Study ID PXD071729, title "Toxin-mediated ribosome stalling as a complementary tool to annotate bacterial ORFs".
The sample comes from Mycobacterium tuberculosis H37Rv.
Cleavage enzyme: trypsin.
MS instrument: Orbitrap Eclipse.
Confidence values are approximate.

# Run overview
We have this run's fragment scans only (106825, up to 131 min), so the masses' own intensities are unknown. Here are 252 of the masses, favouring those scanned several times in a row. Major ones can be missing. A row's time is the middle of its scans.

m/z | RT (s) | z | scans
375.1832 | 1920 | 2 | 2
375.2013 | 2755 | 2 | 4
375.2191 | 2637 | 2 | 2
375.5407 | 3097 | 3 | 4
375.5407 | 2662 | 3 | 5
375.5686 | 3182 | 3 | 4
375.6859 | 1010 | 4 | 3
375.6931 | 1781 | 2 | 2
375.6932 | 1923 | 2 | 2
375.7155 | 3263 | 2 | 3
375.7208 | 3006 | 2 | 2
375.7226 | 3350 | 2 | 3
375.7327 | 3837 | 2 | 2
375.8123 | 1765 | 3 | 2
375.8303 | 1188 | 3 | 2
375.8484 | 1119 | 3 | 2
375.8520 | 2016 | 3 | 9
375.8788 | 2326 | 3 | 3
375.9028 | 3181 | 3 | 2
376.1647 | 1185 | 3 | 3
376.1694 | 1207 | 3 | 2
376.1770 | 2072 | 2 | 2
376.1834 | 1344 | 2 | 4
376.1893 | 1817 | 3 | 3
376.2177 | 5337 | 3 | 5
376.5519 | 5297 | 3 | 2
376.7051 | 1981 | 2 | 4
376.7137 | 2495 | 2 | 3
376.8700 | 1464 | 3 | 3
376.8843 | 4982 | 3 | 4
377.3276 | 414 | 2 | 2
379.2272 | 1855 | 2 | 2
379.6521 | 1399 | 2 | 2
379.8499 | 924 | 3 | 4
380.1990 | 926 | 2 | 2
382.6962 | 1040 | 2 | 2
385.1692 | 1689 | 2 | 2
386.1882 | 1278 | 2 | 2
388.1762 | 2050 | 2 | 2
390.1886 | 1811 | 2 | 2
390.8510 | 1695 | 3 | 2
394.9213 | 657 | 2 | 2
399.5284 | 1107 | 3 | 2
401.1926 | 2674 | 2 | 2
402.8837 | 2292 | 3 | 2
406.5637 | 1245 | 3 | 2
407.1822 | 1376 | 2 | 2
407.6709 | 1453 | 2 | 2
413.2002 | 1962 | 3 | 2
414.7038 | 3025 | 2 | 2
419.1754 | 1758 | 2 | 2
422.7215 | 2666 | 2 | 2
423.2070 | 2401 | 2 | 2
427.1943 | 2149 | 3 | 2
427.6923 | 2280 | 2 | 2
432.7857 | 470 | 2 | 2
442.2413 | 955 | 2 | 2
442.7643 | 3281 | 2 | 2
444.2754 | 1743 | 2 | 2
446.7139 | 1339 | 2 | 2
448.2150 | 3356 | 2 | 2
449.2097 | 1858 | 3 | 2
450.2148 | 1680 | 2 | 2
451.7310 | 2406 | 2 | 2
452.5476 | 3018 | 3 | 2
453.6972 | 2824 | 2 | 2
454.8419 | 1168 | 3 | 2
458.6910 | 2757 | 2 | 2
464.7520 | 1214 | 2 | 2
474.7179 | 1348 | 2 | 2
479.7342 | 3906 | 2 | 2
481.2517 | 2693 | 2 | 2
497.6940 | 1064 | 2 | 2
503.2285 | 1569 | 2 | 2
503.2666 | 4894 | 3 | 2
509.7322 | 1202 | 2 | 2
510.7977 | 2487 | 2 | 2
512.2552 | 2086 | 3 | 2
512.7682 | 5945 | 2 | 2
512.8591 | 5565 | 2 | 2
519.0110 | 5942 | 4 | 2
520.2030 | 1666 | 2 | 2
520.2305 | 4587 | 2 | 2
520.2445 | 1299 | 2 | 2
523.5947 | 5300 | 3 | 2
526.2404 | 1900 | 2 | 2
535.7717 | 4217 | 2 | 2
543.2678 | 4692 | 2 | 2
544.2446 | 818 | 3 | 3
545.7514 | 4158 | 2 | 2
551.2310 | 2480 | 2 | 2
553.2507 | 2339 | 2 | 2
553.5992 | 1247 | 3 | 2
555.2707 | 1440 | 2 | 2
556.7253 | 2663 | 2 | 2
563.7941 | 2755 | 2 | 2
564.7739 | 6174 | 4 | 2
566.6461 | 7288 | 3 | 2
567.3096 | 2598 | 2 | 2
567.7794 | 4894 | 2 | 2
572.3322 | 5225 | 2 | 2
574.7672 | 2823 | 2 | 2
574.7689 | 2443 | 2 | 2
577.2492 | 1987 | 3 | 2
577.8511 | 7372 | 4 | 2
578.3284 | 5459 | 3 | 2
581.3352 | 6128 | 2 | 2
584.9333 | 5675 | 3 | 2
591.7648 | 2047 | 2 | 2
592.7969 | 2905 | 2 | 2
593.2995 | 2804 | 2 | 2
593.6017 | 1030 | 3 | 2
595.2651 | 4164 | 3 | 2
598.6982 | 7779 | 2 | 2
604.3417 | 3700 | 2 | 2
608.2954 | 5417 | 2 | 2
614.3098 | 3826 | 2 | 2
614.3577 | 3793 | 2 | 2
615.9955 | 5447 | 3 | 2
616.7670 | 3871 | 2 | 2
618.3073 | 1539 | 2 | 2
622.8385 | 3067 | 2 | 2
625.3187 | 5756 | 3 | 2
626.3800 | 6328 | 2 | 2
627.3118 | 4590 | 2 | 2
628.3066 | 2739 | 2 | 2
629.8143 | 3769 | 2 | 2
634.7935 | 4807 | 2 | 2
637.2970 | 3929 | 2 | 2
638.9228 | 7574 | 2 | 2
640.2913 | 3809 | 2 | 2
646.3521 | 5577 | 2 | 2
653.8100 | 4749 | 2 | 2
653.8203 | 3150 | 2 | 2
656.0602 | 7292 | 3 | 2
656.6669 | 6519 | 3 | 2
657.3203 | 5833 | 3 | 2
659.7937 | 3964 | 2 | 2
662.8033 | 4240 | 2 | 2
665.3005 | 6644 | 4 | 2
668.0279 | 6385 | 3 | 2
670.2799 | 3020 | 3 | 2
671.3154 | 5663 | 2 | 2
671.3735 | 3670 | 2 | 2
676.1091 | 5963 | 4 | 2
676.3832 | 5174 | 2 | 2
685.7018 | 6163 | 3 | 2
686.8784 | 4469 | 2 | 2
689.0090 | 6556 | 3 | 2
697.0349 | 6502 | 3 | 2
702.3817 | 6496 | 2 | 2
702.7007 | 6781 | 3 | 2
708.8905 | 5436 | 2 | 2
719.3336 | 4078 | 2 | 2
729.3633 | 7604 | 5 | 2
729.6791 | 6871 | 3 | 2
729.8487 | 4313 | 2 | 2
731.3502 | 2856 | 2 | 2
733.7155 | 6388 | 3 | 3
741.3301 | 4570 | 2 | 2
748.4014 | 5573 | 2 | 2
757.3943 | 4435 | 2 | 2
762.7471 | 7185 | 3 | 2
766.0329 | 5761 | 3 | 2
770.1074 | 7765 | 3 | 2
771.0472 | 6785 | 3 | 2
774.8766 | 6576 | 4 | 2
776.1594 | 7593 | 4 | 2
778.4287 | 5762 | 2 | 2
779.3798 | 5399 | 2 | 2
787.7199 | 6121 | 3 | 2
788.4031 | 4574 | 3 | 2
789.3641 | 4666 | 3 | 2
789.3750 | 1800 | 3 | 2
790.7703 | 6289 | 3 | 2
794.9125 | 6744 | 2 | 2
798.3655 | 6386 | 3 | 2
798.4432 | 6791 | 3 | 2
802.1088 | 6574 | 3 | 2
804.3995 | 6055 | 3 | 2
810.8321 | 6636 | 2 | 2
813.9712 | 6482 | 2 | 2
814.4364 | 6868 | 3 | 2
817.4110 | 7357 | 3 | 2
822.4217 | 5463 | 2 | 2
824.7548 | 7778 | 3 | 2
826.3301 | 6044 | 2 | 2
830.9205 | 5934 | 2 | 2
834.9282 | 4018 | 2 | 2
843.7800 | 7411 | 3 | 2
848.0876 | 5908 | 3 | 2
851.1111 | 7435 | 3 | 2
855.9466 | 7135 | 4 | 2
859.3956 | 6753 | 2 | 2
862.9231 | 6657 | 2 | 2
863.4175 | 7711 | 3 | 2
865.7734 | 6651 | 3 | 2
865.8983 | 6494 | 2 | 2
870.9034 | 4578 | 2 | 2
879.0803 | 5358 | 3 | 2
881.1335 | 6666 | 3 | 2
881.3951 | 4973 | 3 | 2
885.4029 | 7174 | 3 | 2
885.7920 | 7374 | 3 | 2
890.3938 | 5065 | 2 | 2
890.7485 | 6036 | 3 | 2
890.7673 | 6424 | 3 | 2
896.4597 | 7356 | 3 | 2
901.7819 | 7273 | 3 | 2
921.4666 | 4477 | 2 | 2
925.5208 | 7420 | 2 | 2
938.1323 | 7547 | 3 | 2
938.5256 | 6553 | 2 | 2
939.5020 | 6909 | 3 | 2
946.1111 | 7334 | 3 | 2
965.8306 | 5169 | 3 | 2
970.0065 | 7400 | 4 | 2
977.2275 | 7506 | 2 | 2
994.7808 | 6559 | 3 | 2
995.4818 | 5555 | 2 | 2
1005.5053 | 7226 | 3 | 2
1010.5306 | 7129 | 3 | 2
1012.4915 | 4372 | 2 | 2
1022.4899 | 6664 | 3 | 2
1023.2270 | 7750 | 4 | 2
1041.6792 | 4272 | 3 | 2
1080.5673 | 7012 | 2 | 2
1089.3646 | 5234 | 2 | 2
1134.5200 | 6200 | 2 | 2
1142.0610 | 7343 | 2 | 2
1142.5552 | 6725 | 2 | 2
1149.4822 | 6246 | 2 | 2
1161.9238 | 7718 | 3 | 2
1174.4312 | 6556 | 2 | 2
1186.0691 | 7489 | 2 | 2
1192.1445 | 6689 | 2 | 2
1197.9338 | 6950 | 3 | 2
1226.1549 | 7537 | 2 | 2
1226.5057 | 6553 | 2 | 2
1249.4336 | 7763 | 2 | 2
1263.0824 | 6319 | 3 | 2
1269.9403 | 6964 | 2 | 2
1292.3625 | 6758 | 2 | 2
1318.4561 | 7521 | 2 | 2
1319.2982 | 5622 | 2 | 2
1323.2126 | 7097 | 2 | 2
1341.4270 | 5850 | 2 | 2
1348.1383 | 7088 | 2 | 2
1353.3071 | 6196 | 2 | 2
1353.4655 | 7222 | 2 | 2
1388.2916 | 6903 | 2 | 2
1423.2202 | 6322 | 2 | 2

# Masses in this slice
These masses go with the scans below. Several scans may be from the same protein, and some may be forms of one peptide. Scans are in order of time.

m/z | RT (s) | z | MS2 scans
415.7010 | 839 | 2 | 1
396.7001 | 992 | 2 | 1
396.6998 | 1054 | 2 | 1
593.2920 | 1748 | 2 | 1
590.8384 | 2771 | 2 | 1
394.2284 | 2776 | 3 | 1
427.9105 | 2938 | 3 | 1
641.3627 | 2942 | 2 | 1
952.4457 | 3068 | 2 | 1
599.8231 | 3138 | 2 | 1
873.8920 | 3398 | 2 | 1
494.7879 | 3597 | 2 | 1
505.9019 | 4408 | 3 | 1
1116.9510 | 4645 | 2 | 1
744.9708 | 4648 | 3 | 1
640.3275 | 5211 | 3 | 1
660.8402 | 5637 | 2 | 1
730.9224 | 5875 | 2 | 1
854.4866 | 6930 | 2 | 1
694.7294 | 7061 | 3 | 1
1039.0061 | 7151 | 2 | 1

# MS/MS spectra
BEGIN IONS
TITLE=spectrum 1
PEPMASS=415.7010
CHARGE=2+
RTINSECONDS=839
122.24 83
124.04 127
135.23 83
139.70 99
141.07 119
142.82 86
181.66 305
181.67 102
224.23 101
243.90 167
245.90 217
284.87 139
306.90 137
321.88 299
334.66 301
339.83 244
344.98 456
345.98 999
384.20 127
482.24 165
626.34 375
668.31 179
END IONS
Call: GM[Oxidation]GASHVR
P(correct): 0.60
Identified fragments:
141.07	b2-CH4SO
626.34	y6

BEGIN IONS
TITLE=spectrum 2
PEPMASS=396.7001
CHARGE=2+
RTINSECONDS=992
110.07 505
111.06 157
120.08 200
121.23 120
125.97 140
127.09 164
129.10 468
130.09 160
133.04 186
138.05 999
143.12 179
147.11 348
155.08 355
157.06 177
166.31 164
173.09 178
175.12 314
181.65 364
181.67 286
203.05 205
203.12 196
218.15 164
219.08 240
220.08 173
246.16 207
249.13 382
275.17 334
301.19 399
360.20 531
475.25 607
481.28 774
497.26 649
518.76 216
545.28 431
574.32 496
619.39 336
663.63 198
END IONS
Call: AM[Oxidation]VAEGAK
P(correct): 0.99
Identified fragments:
129.10	y1-H2O
130.09	y1-NH3
147.11	y1
155.08	b2-CH4SO
218.15	y2
219.08	b2
275.17	y3
475.25	y5
574.32	y6

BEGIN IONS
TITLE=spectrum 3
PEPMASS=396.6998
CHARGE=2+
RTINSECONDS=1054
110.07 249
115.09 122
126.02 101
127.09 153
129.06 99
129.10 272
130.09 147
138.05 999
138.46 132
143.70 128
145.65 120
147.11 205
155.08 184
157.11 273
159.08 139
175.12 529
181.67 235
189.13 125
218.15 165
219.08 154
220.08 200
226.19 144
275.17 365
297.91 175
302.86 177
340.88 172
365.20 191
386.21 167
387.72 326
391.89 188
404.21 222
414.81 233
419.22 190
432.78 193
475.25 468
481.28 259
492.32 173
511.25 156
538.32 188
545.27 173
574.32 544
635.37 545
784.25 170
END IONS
Same precursor as scan 2. Recurring here: that scan's b2, y1, y2, y3, y5 and y6.
Call: AM[Oxidation]VAEGAK
P(correct): 0.99
Identified fragments:
129.10	y1-H2O
130.09	y1-NH3
147.11	y1
155.08	b2-CH4SO
218.15	y2
219.08	b2
275.17	y3
386.21	y4-H2O
404.21	y4
475.25	y5
574.32	y6

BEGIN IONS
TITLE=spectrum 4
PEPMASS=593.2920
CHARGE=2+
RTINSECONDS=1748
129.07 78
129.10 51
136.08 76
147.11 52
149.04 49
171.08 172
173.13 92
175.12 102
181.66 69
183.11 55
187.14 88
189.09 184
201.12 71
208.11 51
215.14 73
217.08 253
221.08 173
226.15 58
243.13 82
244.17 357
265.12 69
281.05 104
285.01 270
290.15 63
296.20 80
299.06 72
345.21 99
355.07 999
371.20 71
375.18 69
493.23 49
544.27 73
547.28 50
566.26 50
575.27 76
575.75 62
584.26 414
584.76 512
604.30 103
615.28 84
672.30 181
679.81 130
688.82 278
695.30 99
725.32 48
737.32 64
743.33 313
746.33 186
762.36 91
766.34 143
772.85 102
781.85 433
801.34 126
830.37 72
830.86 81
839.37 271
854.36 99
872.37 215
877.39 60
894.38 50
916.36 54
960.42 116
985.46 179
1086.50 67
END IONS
Call: VTLEAGEDHSK
P(correct): 0.99
Identified fragments:
129.10	y1-H2O
147.11	y1
173.13	a2
183.11	b2-H2O
201.12	b2
296.20	b3-H2O
371.20	y3
493.23	y9++
615.28	y5
672.30	y6
725.32	y7-H2O
743.33	y7
854.36	y8-H2O
872.37	y8
985.46	y9
1086.50	y10
Likely interfering peptide: QPGHAEFEDR (2+, m/z 593.27): y1 175.12, y2 290.15, y4 566.26, y5 695.30, y6 766.34, y8 960.42

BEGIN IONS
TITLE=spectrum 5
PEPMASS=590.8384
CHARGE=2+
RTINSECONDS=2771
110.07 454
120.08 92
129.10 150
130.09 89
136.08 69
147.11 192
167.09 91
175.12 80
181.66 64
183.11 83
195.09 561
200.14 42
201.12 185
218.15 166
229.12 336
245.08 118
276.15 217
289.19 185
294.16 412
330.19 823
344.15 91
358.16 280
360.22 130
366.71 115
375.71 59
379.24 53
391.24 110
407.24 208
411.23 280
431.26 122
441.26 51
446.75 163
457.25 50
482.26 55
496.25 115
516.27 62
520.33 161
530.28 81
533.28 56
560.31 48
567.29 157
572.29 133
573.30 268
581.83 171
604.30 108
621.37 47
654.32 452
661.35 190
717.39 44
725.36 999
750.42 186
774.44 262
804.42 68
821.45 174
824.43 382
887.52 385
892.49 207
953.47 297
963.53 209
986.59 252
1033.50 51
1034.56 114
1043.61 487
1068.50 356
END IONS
Call: HGVILTEAAAAK
P(correct): 0.99
Identified fragments:
110.07	imm. H
129.10	y1-H2O
130.09	y1-NH3
147.11	y1
167.09	a2
195.09	b2
200.14	y2-H2O
201.12	y2-NH3
218.15	y2
276.15	b3-H2O
289.19	y3
294.16	b3
360.22	y4
366.71	b7-H2O++
375.71	b7++
379.24	a4
407.24	b4
411.23	b8++
431.26	y5
446.75	b9++
482.26	b10++
520.33	b5
560.31	y6
581.83	parent-H2O++
621.37	b6
661.35	y7
750.42	b7
774.44	y8
821.45	b8
887.52	y9
892.49	b9
963.53	b10
986.59	y10
1034.56	b11
1043.61	y11

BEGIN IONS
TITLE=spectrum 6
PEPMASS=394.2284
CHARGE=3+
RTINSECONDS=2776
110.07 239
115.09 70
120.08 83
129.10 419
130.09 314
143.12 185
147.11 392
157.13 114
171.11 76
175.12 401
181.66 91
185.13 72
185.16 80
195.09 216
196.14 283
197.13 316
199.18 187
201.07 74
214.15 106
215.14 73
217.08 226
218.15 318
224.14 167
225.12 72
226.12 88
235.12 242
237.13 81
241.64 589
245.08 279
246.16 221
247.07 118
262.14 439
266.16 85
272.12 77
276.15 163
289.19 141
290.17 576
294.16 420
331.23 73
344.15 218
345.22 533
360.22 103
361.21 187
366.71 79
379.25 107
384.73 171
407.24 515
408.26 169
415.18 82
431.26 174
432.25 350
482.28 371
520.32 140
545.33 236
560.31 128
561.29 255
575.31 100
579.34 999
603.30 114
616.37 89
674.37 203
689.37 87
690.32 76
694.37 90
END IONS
Same neutral mass as scan 5, at another charge and at about the same time. Recurring here: scan 5's b4, b5, y1, y2, y3, y4, y5 and y6.
Call: HGVILTEAAAAK
P(correct): 0.99
Identified fragments:
110.07	imm. H
129.10	y1-H2O
130.09	y1-NH3
147.11	y1
195.09	b2
218.15	y2
266.16	a3
272.12	int(EAA)
276.15	b3-H2O
289.19	y3
294.16	b3
360.22	y4
366.71	b7-H2O++
379.25	a4
407.24	b4
431.26	y5
520.32	b5
560.31	y6

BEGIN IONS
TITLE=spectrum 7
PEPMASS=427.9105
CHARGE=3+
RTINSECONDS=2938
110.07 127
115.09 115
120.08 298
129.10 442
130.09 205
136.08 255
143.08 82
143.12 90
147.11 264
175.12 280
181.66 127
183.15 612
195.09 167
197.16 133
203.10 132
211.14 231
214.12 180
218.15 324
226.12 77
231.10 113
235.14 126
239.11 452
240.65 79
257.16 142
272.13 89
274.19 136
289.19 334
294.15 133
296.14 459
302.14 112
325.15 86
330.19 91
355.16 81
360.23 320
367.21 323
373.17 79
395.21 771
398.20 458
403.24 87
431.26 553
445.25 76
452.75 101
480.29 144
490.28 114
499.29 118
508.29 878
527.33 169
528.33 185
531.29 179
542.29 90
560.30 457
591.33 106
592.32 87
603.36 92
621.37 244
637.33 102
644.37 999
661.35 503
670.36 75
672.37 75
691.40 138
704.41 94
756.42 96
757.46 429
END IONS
Relative to scan 6, this peptide measures about 101.05 Da heavier. Shared peaks include scan 6's y1, y2, y3, y4, y5 and y6. Moved by the same mass: that scan's b2 to 296.14 (b3 here), b3 to 395.21 (b4 here), b4 to 508.29 (b5 here), b5 to 621.37 (b6 here).
Call: THGVILTEAAAAK
P(correct): 0.99
Identified fragments:
110.07	imm. H
115.09	int(AA-CO)
129.10	y1-H2O
130.09	y1-NH3
143.08	int(AA)
147.11	y1
195.09	int(HG)
203.10	int(TE-CO)
214.12	int(AAA)
218.15	y2
231.10	int(TE)
239.11	b2
272.13	int(EAA)
289.19	y3
294.15	int(HGV)
296.14	b3
302.14	int(TEA)
360.23	y4
367.21	a4
373.17	int(TEAA)
395.21	b4
431.26	y5
452.75	b9-H2O++
480.29	a5
490.28	b5-H2O
508.29	b5
542.29	y6-H2O
560.30	y6
603.36	b6-H2O
621.37	b6
661.35	y7
704.41	b7-H2O

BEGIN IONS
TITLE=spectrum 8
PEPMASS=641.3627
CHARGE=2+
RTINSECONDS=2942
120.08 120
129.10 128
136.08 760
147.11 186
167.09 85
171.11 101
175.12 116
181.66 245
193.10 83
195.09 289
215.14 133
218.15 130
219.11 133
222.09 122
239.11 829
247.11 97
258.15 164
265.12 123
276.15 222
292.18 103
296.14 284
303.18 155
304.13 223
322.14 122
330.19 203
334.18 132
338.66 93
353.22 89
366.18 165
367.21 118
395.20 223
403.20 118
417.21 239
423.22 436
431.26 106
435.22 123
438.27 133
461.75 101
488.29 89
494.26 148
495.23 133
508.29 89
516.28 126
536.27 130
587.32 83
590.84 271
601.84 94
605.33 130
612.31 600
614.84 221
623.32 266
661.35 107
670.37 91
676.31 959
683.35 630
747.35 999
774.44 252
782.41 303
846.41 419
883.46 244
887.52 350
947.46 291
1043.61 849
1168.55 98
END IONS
The same neutral mass as scan 7, at another charge and at about the same time. Shared peaks include that scan's b2, b3, b4, b5, y1, y2, y5 and y7.
Call: THGVILTEAAAAK
P(correct): 0.99
Identified fragments:
129.10	y1-H2O
147.11	y1
218.15	y2
239.11	b2
296.14	b3
367.21	a4
395.20	b4
431.26	y5
461.75	b9++
508.29	b5
590.84	y12++
661.35	y7
774.44	y8
887.52	y9
1043.61	y11
Likely interfering peptide: LGYTVAPM[Oxidation]EQR (2+, m/z 640.82): b2 171.11, y1 175.12, y2 303.18, b3 334.18, b4 435.22, b6 605.33, y5 676.31, y6 747.35, y7 846.41, y8 947.46

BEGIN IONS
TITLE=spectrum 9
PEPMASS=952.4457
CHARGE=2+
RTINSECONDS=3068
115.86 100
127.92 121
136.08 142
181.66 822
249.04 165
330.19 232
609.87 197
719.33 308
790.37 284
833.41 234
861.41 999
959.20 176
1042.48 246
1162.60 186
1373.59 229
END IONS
Call: RSATSTDAAPGAGDDLNQGV via the M+1 peak
P(correct): 0.60
Identified fragments:
719.33	b7
790.37	b8
833.41	a9
861.41	b9
1042.48	y11
1373.59	b15

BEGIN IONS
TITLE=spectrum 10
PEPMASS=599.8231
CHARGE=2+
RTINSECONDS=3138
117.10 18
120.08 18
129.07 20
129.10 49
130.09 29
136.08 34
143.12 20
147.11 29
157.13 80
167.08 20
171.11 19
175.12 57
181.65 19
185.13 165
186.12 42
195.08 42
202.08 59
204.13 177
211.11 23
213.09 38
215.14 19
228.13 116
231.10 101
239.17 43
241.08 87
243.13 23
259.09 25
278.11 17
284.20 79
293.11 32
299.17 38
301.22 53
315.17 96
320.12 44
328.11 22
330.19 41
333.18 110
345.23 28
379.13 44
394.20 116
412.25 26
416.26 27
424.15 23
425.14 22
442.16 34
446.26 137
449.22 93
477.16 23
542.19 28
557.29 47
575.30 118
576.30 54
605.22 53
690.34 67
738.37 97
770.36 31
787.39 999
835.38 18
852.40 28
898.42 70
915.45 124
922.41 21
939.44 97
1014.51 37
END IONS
Call: IAVQPGGC[Carbamidomethyl]AGLR
P(correct): 0.99
Identified fragments:
129.07	int(AG)
143.12	int(AV-CO)
157.13	a2
171.11	int(AV)
175.12	y1
185.13	b2
228.13	int(VQ)
284.20	b3
299.17	int(AVQ)
345.23	y3
394.20	y8++
412.25	b4
416.26	y4
690.34	y7
770.36	y8-NH3
787.39	y8
898.42	y9-NH3
915.45	y9
1014.51	y10

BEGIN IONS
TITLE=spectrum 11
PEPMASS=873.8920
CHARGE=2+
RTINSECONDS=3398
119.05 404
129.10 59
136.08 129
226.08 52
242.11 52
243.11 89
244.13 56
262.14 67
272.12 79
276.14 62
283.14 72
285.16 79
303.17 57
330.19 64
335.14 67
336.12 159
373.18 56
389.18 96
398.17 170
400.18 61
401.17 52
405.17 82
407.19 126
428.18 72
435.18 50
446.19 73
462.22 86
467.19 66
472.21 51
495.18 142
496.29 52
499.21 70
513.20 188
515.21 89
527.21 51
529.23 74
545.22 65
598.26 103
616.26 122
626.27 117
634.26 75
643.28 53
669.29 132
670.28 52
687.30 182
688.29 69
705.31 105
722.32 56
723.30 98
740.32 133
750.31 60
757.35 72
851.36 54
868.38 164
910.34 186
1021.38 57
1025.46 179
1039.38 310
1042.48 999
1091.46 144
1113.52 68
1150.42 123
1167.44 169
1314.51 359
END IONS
Call: SATSTDAAPGAGDDLNQGV
P(correct): 0.60
Identified fragments:
242.11	b3-H2O
285.16	y3-H2O
398.17	int(PGAGD)
400.18	y4-NH3
405.17	int(TSTD)
513.20	int(PGAGDD)
545.22	b6-H2O
616.26	b7-H2O
634.26	b7
687.30	b8-H2O
705.31	b8
1025.46	y11-NH3
1042.48	y11
1113.52	y12

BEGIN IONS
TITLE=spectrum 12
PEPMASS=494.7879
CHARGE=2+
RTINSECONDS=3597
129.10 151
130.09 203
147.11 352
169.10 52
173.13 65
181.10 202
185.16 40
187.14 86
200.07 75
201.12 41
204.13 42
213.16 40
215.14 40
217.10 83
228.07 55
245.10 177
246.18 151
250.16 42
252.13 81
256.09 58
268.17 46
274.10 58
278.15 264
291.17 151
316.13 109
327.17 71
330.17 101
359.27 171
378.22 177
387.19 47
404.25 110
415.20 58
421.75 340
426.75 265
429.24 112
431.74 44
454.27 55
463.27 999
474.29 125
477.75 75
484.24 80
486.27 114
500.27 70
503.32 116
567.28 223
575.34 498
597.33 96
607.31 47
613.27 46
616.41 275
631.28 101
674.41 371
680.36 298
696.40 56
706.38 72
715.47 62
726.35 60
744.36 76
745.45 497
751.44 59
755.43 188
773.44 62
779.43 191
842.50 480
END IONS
Call: GDTVLVISGK
P(correct): 0.99
Identified fragments:
129.10	y1-H2O
130.09	y1-NH3
147.11	y1
204.13	y2
256.09	b3-H2O
274.10	b3
291.17	y3
404.25	y4
503.32	y5
616.41	y6
715.47	y7
Likely interfering peptide: M[Oxidation]PAVTDLVK (2+, m/z 495.27): b2 245.10, y2 246.18, b3 316.13, y3 359.27, b4 415.20, y4 474.29, y5 575.34, b6 631.28, y6 674.41, b7 744.36, y7 745.45, y8 842.50

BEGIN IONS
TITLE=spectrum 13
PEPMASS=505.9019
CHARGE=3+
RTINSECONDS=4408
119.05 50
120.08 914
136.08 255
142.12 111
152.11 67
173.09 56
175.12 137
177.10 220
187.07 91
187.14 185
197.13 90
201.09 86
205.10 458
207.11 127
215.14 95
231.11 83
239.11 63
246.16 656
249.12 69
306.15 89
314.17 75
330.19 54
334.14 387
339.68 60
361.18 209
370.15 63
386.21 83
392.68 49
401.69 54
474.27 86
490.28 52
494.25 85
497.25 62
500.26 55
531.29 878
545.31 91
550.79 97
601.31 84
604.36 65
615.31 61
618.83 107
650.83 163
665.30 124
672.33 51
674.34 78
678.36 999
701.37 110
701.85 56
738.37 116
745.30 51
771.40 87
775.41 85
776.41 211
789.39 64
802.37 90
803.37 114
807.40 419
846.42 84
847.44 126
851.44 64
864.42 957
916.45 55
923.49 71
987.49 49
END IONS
Call: THMPDYPEEGALR
P(correct): 0.90
Identified fragments:
136.08	imm. Y
175.12	y1
239.11	b2
370.15	b3
386.21	y7++
545.31	y5
674.34	y6
745.30	b6
771.40	y7
916.45	y8-H2O
Likely interfering peptide: FGEFGLDAR (2+, m/z 506.25): b2 205.10, y2 246.16, b3 334.14, y3 361.18, y4 474.27, y5 531.29, y6 678.36, y7 807.40, y8 864.42

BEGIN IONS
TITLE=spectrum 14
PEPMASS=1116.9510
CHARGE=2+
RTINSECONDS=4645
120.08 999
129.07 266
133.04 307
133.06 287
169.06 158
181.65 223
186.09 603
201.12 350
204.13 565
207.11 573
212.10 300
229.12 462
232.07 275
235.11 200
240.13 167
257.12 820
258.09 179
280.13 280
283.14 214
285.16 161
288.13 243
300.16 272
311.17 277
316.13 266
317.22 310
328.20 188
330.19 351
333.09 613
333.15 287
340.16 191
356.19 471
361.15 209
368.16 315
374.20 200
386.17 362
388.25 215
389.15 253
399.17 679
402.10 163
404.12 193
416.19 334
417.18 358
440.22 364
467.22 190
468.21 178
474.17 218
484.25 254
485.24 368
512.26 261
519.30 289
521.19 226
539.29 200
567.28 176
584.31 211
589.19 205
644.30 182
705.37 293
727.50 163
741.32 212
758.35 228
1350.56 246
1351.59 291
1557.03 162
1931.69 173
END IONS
Call: QGFTIDNPNATGSC[Carbamidomethyl]AC[Carbamidomethyl]GDSFN
P(correct): 0.60
Identified fragments:
120.08	imm. F
133.04	imm. C(cam)
133.06	y1
169.06	b2-NH3
186.09	b2
280.13	y2
283.14	int(PNA)
316.13	b3-NH3
333.09	int(C[Carbamidomethyl]GD)
333.15	b3
404.12	int(AC[Carbamidomethyl]GD)
416.19	b4-H2O
417.18	b4-NH3
440.22	int(IDNP)
644.30	b6-H2O
758.35	b7-H2O
Likely interfering peptide: VEAGQVIADGPC[Carbamidomethyl]TDDGEMALGK (2+, m/z 1117.01): y2 204.13, b2 229.12, b3 300.16, y3 317.22, y4 388.25, y5 519.30, y13 1350.56

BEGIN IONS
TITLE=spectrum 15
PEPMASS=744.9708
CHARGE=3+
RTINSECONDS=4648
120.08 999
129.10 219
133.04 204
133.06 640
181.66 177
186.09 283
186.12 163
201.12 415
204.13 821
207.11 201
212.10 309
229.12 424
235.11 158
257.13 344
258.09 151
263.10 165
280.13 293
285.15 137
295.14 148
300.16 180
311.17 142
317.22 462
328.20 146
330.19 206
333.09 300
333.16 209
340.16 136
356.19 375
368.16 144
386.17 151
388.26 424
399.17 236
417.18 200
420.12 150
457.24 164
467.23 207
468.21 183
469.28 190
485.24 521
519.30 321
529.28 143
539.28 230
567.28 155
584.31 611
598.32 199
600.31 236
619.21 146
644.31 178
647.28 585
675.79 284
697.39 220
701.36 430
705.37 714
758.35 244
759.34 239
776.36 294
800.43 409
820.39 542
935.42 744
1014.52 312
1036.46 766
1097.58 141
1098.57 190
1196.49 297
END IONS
Call: QGFTIDNPNATGSC[Carbamidomethyl]AC[Carbamidomethyl]GDSFN
P(correct): 0.90
Identified fragments:
120.08	imm. F
133.04	imm. C(cam)
133.06	y1
186.09	b2
263.10	y2-NH3
280.13	y2
333.16	b3
417.18	b4-NH3
529.28	b5-H2O
644.31	b6-H2O
758.35	b7-H2O
759.34	b7-NH3
776.36	b7
Likely interfering peptide: VEAGQVIADGPC[Carbamidomethyl]TDDGEMALGK (3+, m/z 745.01): y2 204.13, b2 229.12, b3 300.16, y3 317.22, y4 388.26, b5 485.24, y5 519.30, b6 584.31, b7 697.39, y8 820.39, y9 935.42, y10 1036.46, y11 1196.49

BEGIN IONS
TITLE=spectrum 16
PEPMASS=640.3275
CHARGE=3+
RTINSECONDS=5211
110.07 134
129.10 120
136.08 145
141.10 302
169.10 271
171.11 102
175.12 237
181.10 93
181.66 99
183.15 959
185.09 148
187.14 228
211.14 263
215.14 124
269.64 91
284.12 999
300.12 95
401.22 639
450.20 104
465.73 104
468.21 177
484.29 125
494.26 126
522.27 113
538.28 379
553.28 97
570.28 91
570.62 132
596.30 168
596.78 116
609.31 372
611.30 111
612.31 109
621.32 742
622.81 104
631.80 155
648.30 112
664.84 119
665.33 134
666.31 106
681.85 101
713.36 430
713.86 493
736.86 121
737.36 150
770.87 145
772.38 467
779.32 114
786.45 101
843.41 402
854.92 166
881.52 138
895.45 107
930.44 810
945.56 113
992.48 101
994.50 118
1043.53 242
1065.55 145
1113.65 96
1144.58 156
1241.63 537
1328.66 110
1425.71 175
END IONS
Call: PLPADPSPTLSAYAHPER
P(correct): 0.99
Identified fragments:
110.07	imm. H
136.08	imm. Y
141.10	int(PA-CO)
169.10	int(PA)
175.12	y1
183.15	a2
185.09	int(PS)
187.14	int(TL-CO)
211.14	b2
215.14	int(TL)
269.64	y4++
284.12	int(PAD)
300.12	int(DPS)
401.22	y3
465.73	y8++
468.21	int(PADPS)
494.26	b5
522.27	y9++
538.28	y4
570.28	y16+++
570.62	y16+++ isotope
609.31	y5
612.31	y11-H2O++
621.32	y11++
664.84	y12++
665.33	y12++ isotope
713.36	y13++
713.86	y13++ isotope
770.87	y14++
772.38	y6
843.41	y7
854.92	y16++
930.44	y8
1043.53	y9
1144.58	y10
1241.63	y11
1328.66	y12
1425.71	y13

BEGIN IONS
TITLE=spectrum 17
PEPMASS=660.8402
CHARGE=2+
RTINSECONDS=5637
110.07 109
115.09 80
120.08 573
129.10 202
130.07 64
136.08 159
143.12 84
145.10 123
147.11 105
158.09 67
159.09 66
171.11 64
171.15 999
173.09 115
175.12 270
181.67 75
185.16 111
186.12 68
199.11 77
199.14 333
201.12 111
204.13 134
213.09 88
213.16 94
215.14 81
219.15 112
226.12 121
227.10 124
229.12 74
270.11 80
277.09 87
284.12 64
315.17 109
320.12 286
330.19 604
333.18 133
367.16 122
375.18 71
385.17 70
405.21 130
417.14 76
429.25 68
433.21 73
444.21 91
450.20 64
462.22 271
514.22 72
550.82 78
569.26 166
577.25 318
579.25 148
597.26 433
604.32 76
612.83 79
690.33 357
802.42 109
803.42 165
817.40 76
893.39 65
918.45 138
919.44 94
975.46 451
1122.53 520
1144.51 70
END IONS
Call: VVFGDILDEEGK
P(correct): 0.99
Identified fragments:
120.08	imm. F
129.10	y1-H2O
147.11	y1
171.15	a2
186.12	y2-H2O
199.14	b2
201.12	int(DI-CO)
204.13	y2
229.12	int(DI)
315.17	y3-H2O
320.12	int(FGD)
333.18	y3
433.21	int(FGDI)
444.21	y4-H2O
462.22	y4
577.25	y5
690.33	y6
803.42	y7
918.45	y8
975.46	y9
1122.53	y10

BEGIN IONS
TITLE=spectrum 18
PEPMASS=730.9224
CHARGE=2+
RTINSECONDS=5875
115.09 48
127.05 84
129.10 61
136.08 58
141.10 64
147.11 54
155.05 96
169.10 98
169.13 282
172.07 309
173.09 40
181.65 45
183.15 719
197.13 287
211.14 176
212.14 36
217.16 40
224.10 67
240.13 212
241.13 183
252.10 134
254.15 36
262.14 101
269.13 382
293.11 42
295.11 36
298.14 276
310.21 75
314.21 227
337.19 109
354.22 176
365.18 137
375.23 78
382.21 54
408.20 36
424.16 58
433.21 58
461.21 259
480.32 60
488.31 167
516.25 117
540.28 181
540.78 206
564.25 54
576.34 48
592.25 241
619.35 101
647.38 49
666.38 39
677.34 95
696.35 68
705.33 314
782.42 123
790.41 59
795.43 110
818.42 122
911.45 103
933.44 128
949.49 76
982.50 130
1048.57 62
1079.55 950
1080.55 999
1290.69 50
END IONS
Call: VPIVAGEEPGVVPVV
P(correct): 0.90
Identified fragments:
169.13	a2
197.13	b2
217.16	y2
310.21	b3
314.21	y3
480.32	b5
666.38	b7
795.43	b8
949.49	b10
1048.57	b11
Likely interfering peptide: GNPLPAEYMLLDK (2+, m/z 730.88): y1 147.11, b2 172.07, y2 262.14, b3 269.13, y3 375.23, b4 382.21, y4 488.31, y5 619.35, y6 782.42, y7 911.45, y8 982.50, y9 1079.55

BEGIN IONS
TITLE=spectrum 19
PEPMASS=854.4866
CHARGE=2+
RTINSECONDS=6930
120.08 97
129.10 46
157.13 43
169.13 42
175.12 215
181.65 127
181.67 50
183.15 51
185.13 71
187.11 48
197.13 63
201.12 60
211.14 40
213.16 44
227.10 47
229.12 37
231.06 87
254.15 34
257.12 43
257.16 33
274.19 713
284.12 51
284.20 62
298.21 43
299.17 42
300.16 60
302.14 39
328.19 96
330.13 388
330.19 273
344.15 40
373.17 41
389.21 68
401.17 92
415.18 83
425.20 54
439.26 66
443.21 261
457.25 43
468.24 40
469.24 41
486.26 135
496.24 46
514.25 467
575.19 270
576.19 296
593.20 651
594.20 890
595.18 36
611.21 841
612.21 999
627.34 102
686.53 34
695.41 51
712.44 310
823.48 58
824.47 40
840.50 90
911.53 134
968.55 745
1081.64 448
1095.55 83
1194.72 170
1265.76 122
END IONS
Call: DDVLAILGAQPLIDVR
P(correct): 0.99
Identified fragments:
157.13	int(LA-CO)
175.12	y1
183.15	int(PL-CO)
185.13	int(LA)
201.12	int(ID-CO)
211.14	int(PL)
213.16	int(VL)
229.12	int(ID)
231.06	b2
257.12	int(GAQ)
257.16	y2-NH3
274.19	y2
284.20	int(VLA)
298.21	int(LAI)
302.14	a3
328.19	int(DVL)
330.13	b3
389.21	y3
425.20	b4-H2O
439.26	int(PLID)
443.21	b4
486.26	a5
496.24	b5-H2O
514.25	b5
627.34	b6
695.41	y6-NH3
712.44	y6
840.50	y7
911.53	y8
968.55	y9
1081.64	y10
1194.72	y11
1265.76	y12

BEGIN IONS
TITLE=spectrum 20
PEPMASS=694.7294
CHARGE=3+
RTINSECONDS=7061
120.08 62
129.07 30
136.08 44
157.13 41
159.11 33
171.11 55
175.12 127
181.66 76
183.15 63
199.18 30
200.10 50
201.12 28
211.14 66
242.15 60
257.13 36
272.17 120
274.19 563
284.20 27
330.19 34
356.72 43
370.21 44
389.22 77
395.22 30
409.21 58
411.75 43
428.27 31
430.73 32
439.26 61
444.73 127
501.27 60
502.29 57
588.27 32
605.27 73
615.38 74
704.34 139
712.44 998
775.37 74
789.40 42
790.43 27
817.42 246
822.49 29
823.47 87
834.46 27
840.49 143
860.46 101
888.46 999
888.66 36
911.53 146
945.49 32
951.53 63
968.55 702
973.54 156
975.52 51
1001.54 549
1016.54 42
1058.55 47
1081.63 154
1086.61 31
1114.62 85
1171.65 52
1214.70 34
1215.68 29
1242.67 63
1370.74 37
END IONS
Against scan 19, this peptide measures about 374.21 Da heavier. Shared peaks include scan 19's y1, y2, y3, y6, y7, y8, y9 and y10. Moved by the same mass: scan 19's b2 to 605.27 (b5 here), b3 to 704.34 (b6 here), b4 to 817.42 (b7 here), b5 to 888.46 (b8 here), b6 to 1001.54 (b9 here).
Call: AFRDDVLAILGAQPLIDVR
P(correct): 0.99
Identified fragments:
120.08	imm. F
129.07	int(GA)
171.11	int(LG)
175.12	y1
183.15	int(PL-CO)
200.10	int(AQ)
211.14	int(PL)
242.15	int(LGA)
274.19	y2
284.20	int(VLA)
356.72	y6++
370.21	int(LGAQ)
389.22	y3
409.21	b7++
411.75	y7-H2O++
439.26	int(PLID)
444.73	b8++
501.27	b9++
502.29	y4
605.27	b5
615.38	y5
704.34	b6
712.44	y6
817.42	b7
822.49	y7-H2O
823.47	y7-NH3
840.49	y7
860.46	a8
888.46	b8
911.53	y8
951.53	y9-NH3
968.55	y9
973.54	a9
1001.54	b9
1081.63	y10
1114.62	b10
1171.65	b11
1242.67	b12
1370.74	b13

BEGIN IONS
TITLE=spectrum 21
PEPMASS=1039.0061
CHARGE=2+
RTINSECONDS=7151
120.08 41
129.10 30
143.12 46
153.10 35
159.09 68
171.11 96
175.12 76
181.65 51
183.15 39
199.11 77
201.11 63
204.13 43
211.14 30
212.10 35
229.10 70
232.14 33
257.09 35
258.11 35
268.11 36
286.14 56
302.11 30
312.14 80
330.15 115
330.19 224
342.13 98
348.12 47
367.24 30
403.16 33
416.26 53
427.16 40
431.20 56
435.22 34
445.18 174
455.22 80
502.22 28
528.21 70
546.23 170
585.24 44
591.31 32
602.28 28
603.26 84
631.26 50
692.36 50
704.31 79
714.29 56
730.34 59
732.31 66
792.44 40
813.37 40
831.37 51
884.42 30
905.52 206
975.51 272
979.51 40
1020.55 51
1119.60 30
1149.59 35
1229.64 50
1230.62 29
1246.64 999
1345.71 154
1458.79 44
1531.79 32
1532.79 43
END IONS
Call: TPMTDWVPEDIFQTALGR
P(correct): 0.99
Identified fragments:
120.08	imm. F
159.09	imm. W
171.11	a2
175.12	y1
199.11	b2
201.11	int(PM-CO)
229.10	int(PM)
232.14	y2
302.11	int(DW)
312.14	b3-H2O
330.15	b3
342.13	int(PED)
348.12	int(MTD)
403.16	int(TDW)
416.26	y4
431.20	b4
445.18	int(PMTD)
455.22	int(PEDI)
528.21	b5-H2O
546.23	b5
602.28	int(PEDIF)
631.26	int(PMTDW)
704.31	a6
714.29	b6-H2O
730.34	int(PEDIFQ)
732.31	b6
792.44	y7
831.37	b7
905.52	y8
1020.55	y9
1149.59	y10
1246.64	y11
1345.71	y12
1531.79	y13
1532.79	y13 isotope
Likely interfering peptide: GIDVSFPLGVLTSVTGVSGSGK (2+, m/z 1039.06): y2 204.13, b3 286.14, y5 435.22, y7 591.31, y8 692.36, y11 979.51

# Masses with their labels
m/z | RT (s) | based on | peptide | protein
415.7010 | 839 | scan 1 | GM[Oxidation]GASHVR (uncertain) | fabG3, if the peptide is right
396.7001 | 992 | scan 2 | AM[Oxidation]VAEGAK | fabG3
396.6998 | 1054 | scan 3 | AM[Oxidation]VAEGAK | fabG3
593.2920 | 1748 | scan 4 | VTLEAGEDHSK | Rv1476
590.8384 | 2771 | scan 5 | HGVILTEAAAAK | Rv2204c
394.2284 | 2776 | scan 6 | HGVILTEAAAAK | Rv2204c
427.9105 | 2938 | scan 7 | THGVILTEAAAAK | Rv2204c
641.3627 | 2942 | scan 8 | THGVILTEAAAAK | Rv2204c
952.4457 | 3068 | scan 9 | RSATSTDAAPGAGDDLNQGV via the M+1 peak (uncertain) | Rv1476, if the peptide is right
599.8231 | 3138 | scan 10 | IAVQPGGC[Carbamidomethyl]AGLR | Rv2204c
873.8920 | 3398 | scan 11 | SATSTDAAPGAGDDLNQGV (uncertain) | Rv1476, if the peptide is right
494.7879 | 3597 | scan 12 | GDTVLVISGK | rplX
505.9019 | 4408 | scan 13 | THMPDYPEEGALR | sseA
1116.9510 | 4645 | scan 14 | QGFTIDNPNATGSC[Carbamidomethyl]AC[Carbamidomethyl]GDSFN (uncertain) | Rv2204c, if the peptide is right
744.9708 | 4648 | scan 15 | QGFTIDNPNATGSC[Carbamidomethyl]AC[Carbamidomethyl]GDSFN | Rv2204c
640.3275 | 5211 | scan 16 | PLPADPSPTLSAYAHPER | sseA
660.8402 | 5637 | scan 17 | VVFGDILDEEGK | fabG3
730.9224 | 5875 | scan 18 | VPIVAGEEPGVVPVV | sseA
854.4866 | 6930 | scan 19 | DDVLAILGAQPLIDVR | sseA
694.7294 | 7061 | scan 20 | AFRDDVLAILGAQPLIDVR | sseA
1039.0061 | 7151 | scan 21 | TPMTDWVPEDIFQTALGR | fabG3

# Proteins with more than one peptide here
- Scans 2, 3, 17 and 21: 3 peptides of 3-alpha-(or 20-beta)-hydroxysteroid dehydrogenase (fabG3, P9WGT1). These scans cover residues 26-45 and 188-205 of its 260 residues. Scan 1 may belong here too.
- Scans 5, 6, 7, 8, 10 and 15: 4 peptides of Protein Rv2204c (Rv2204c, P9WMN5). These scans cover residues 11-23, 40-51 and 98-118 of its 118 residues. Scan 14 may belong here too.
- Scans 13, 16, 18, 19 and 20: 5 peptides of Putative thiosulfate sulfurtransferase SseA (sseA, P9WHF7). These scans cover residues 2-19, 160-178, 188-200 and 283-297 of its 297 residues.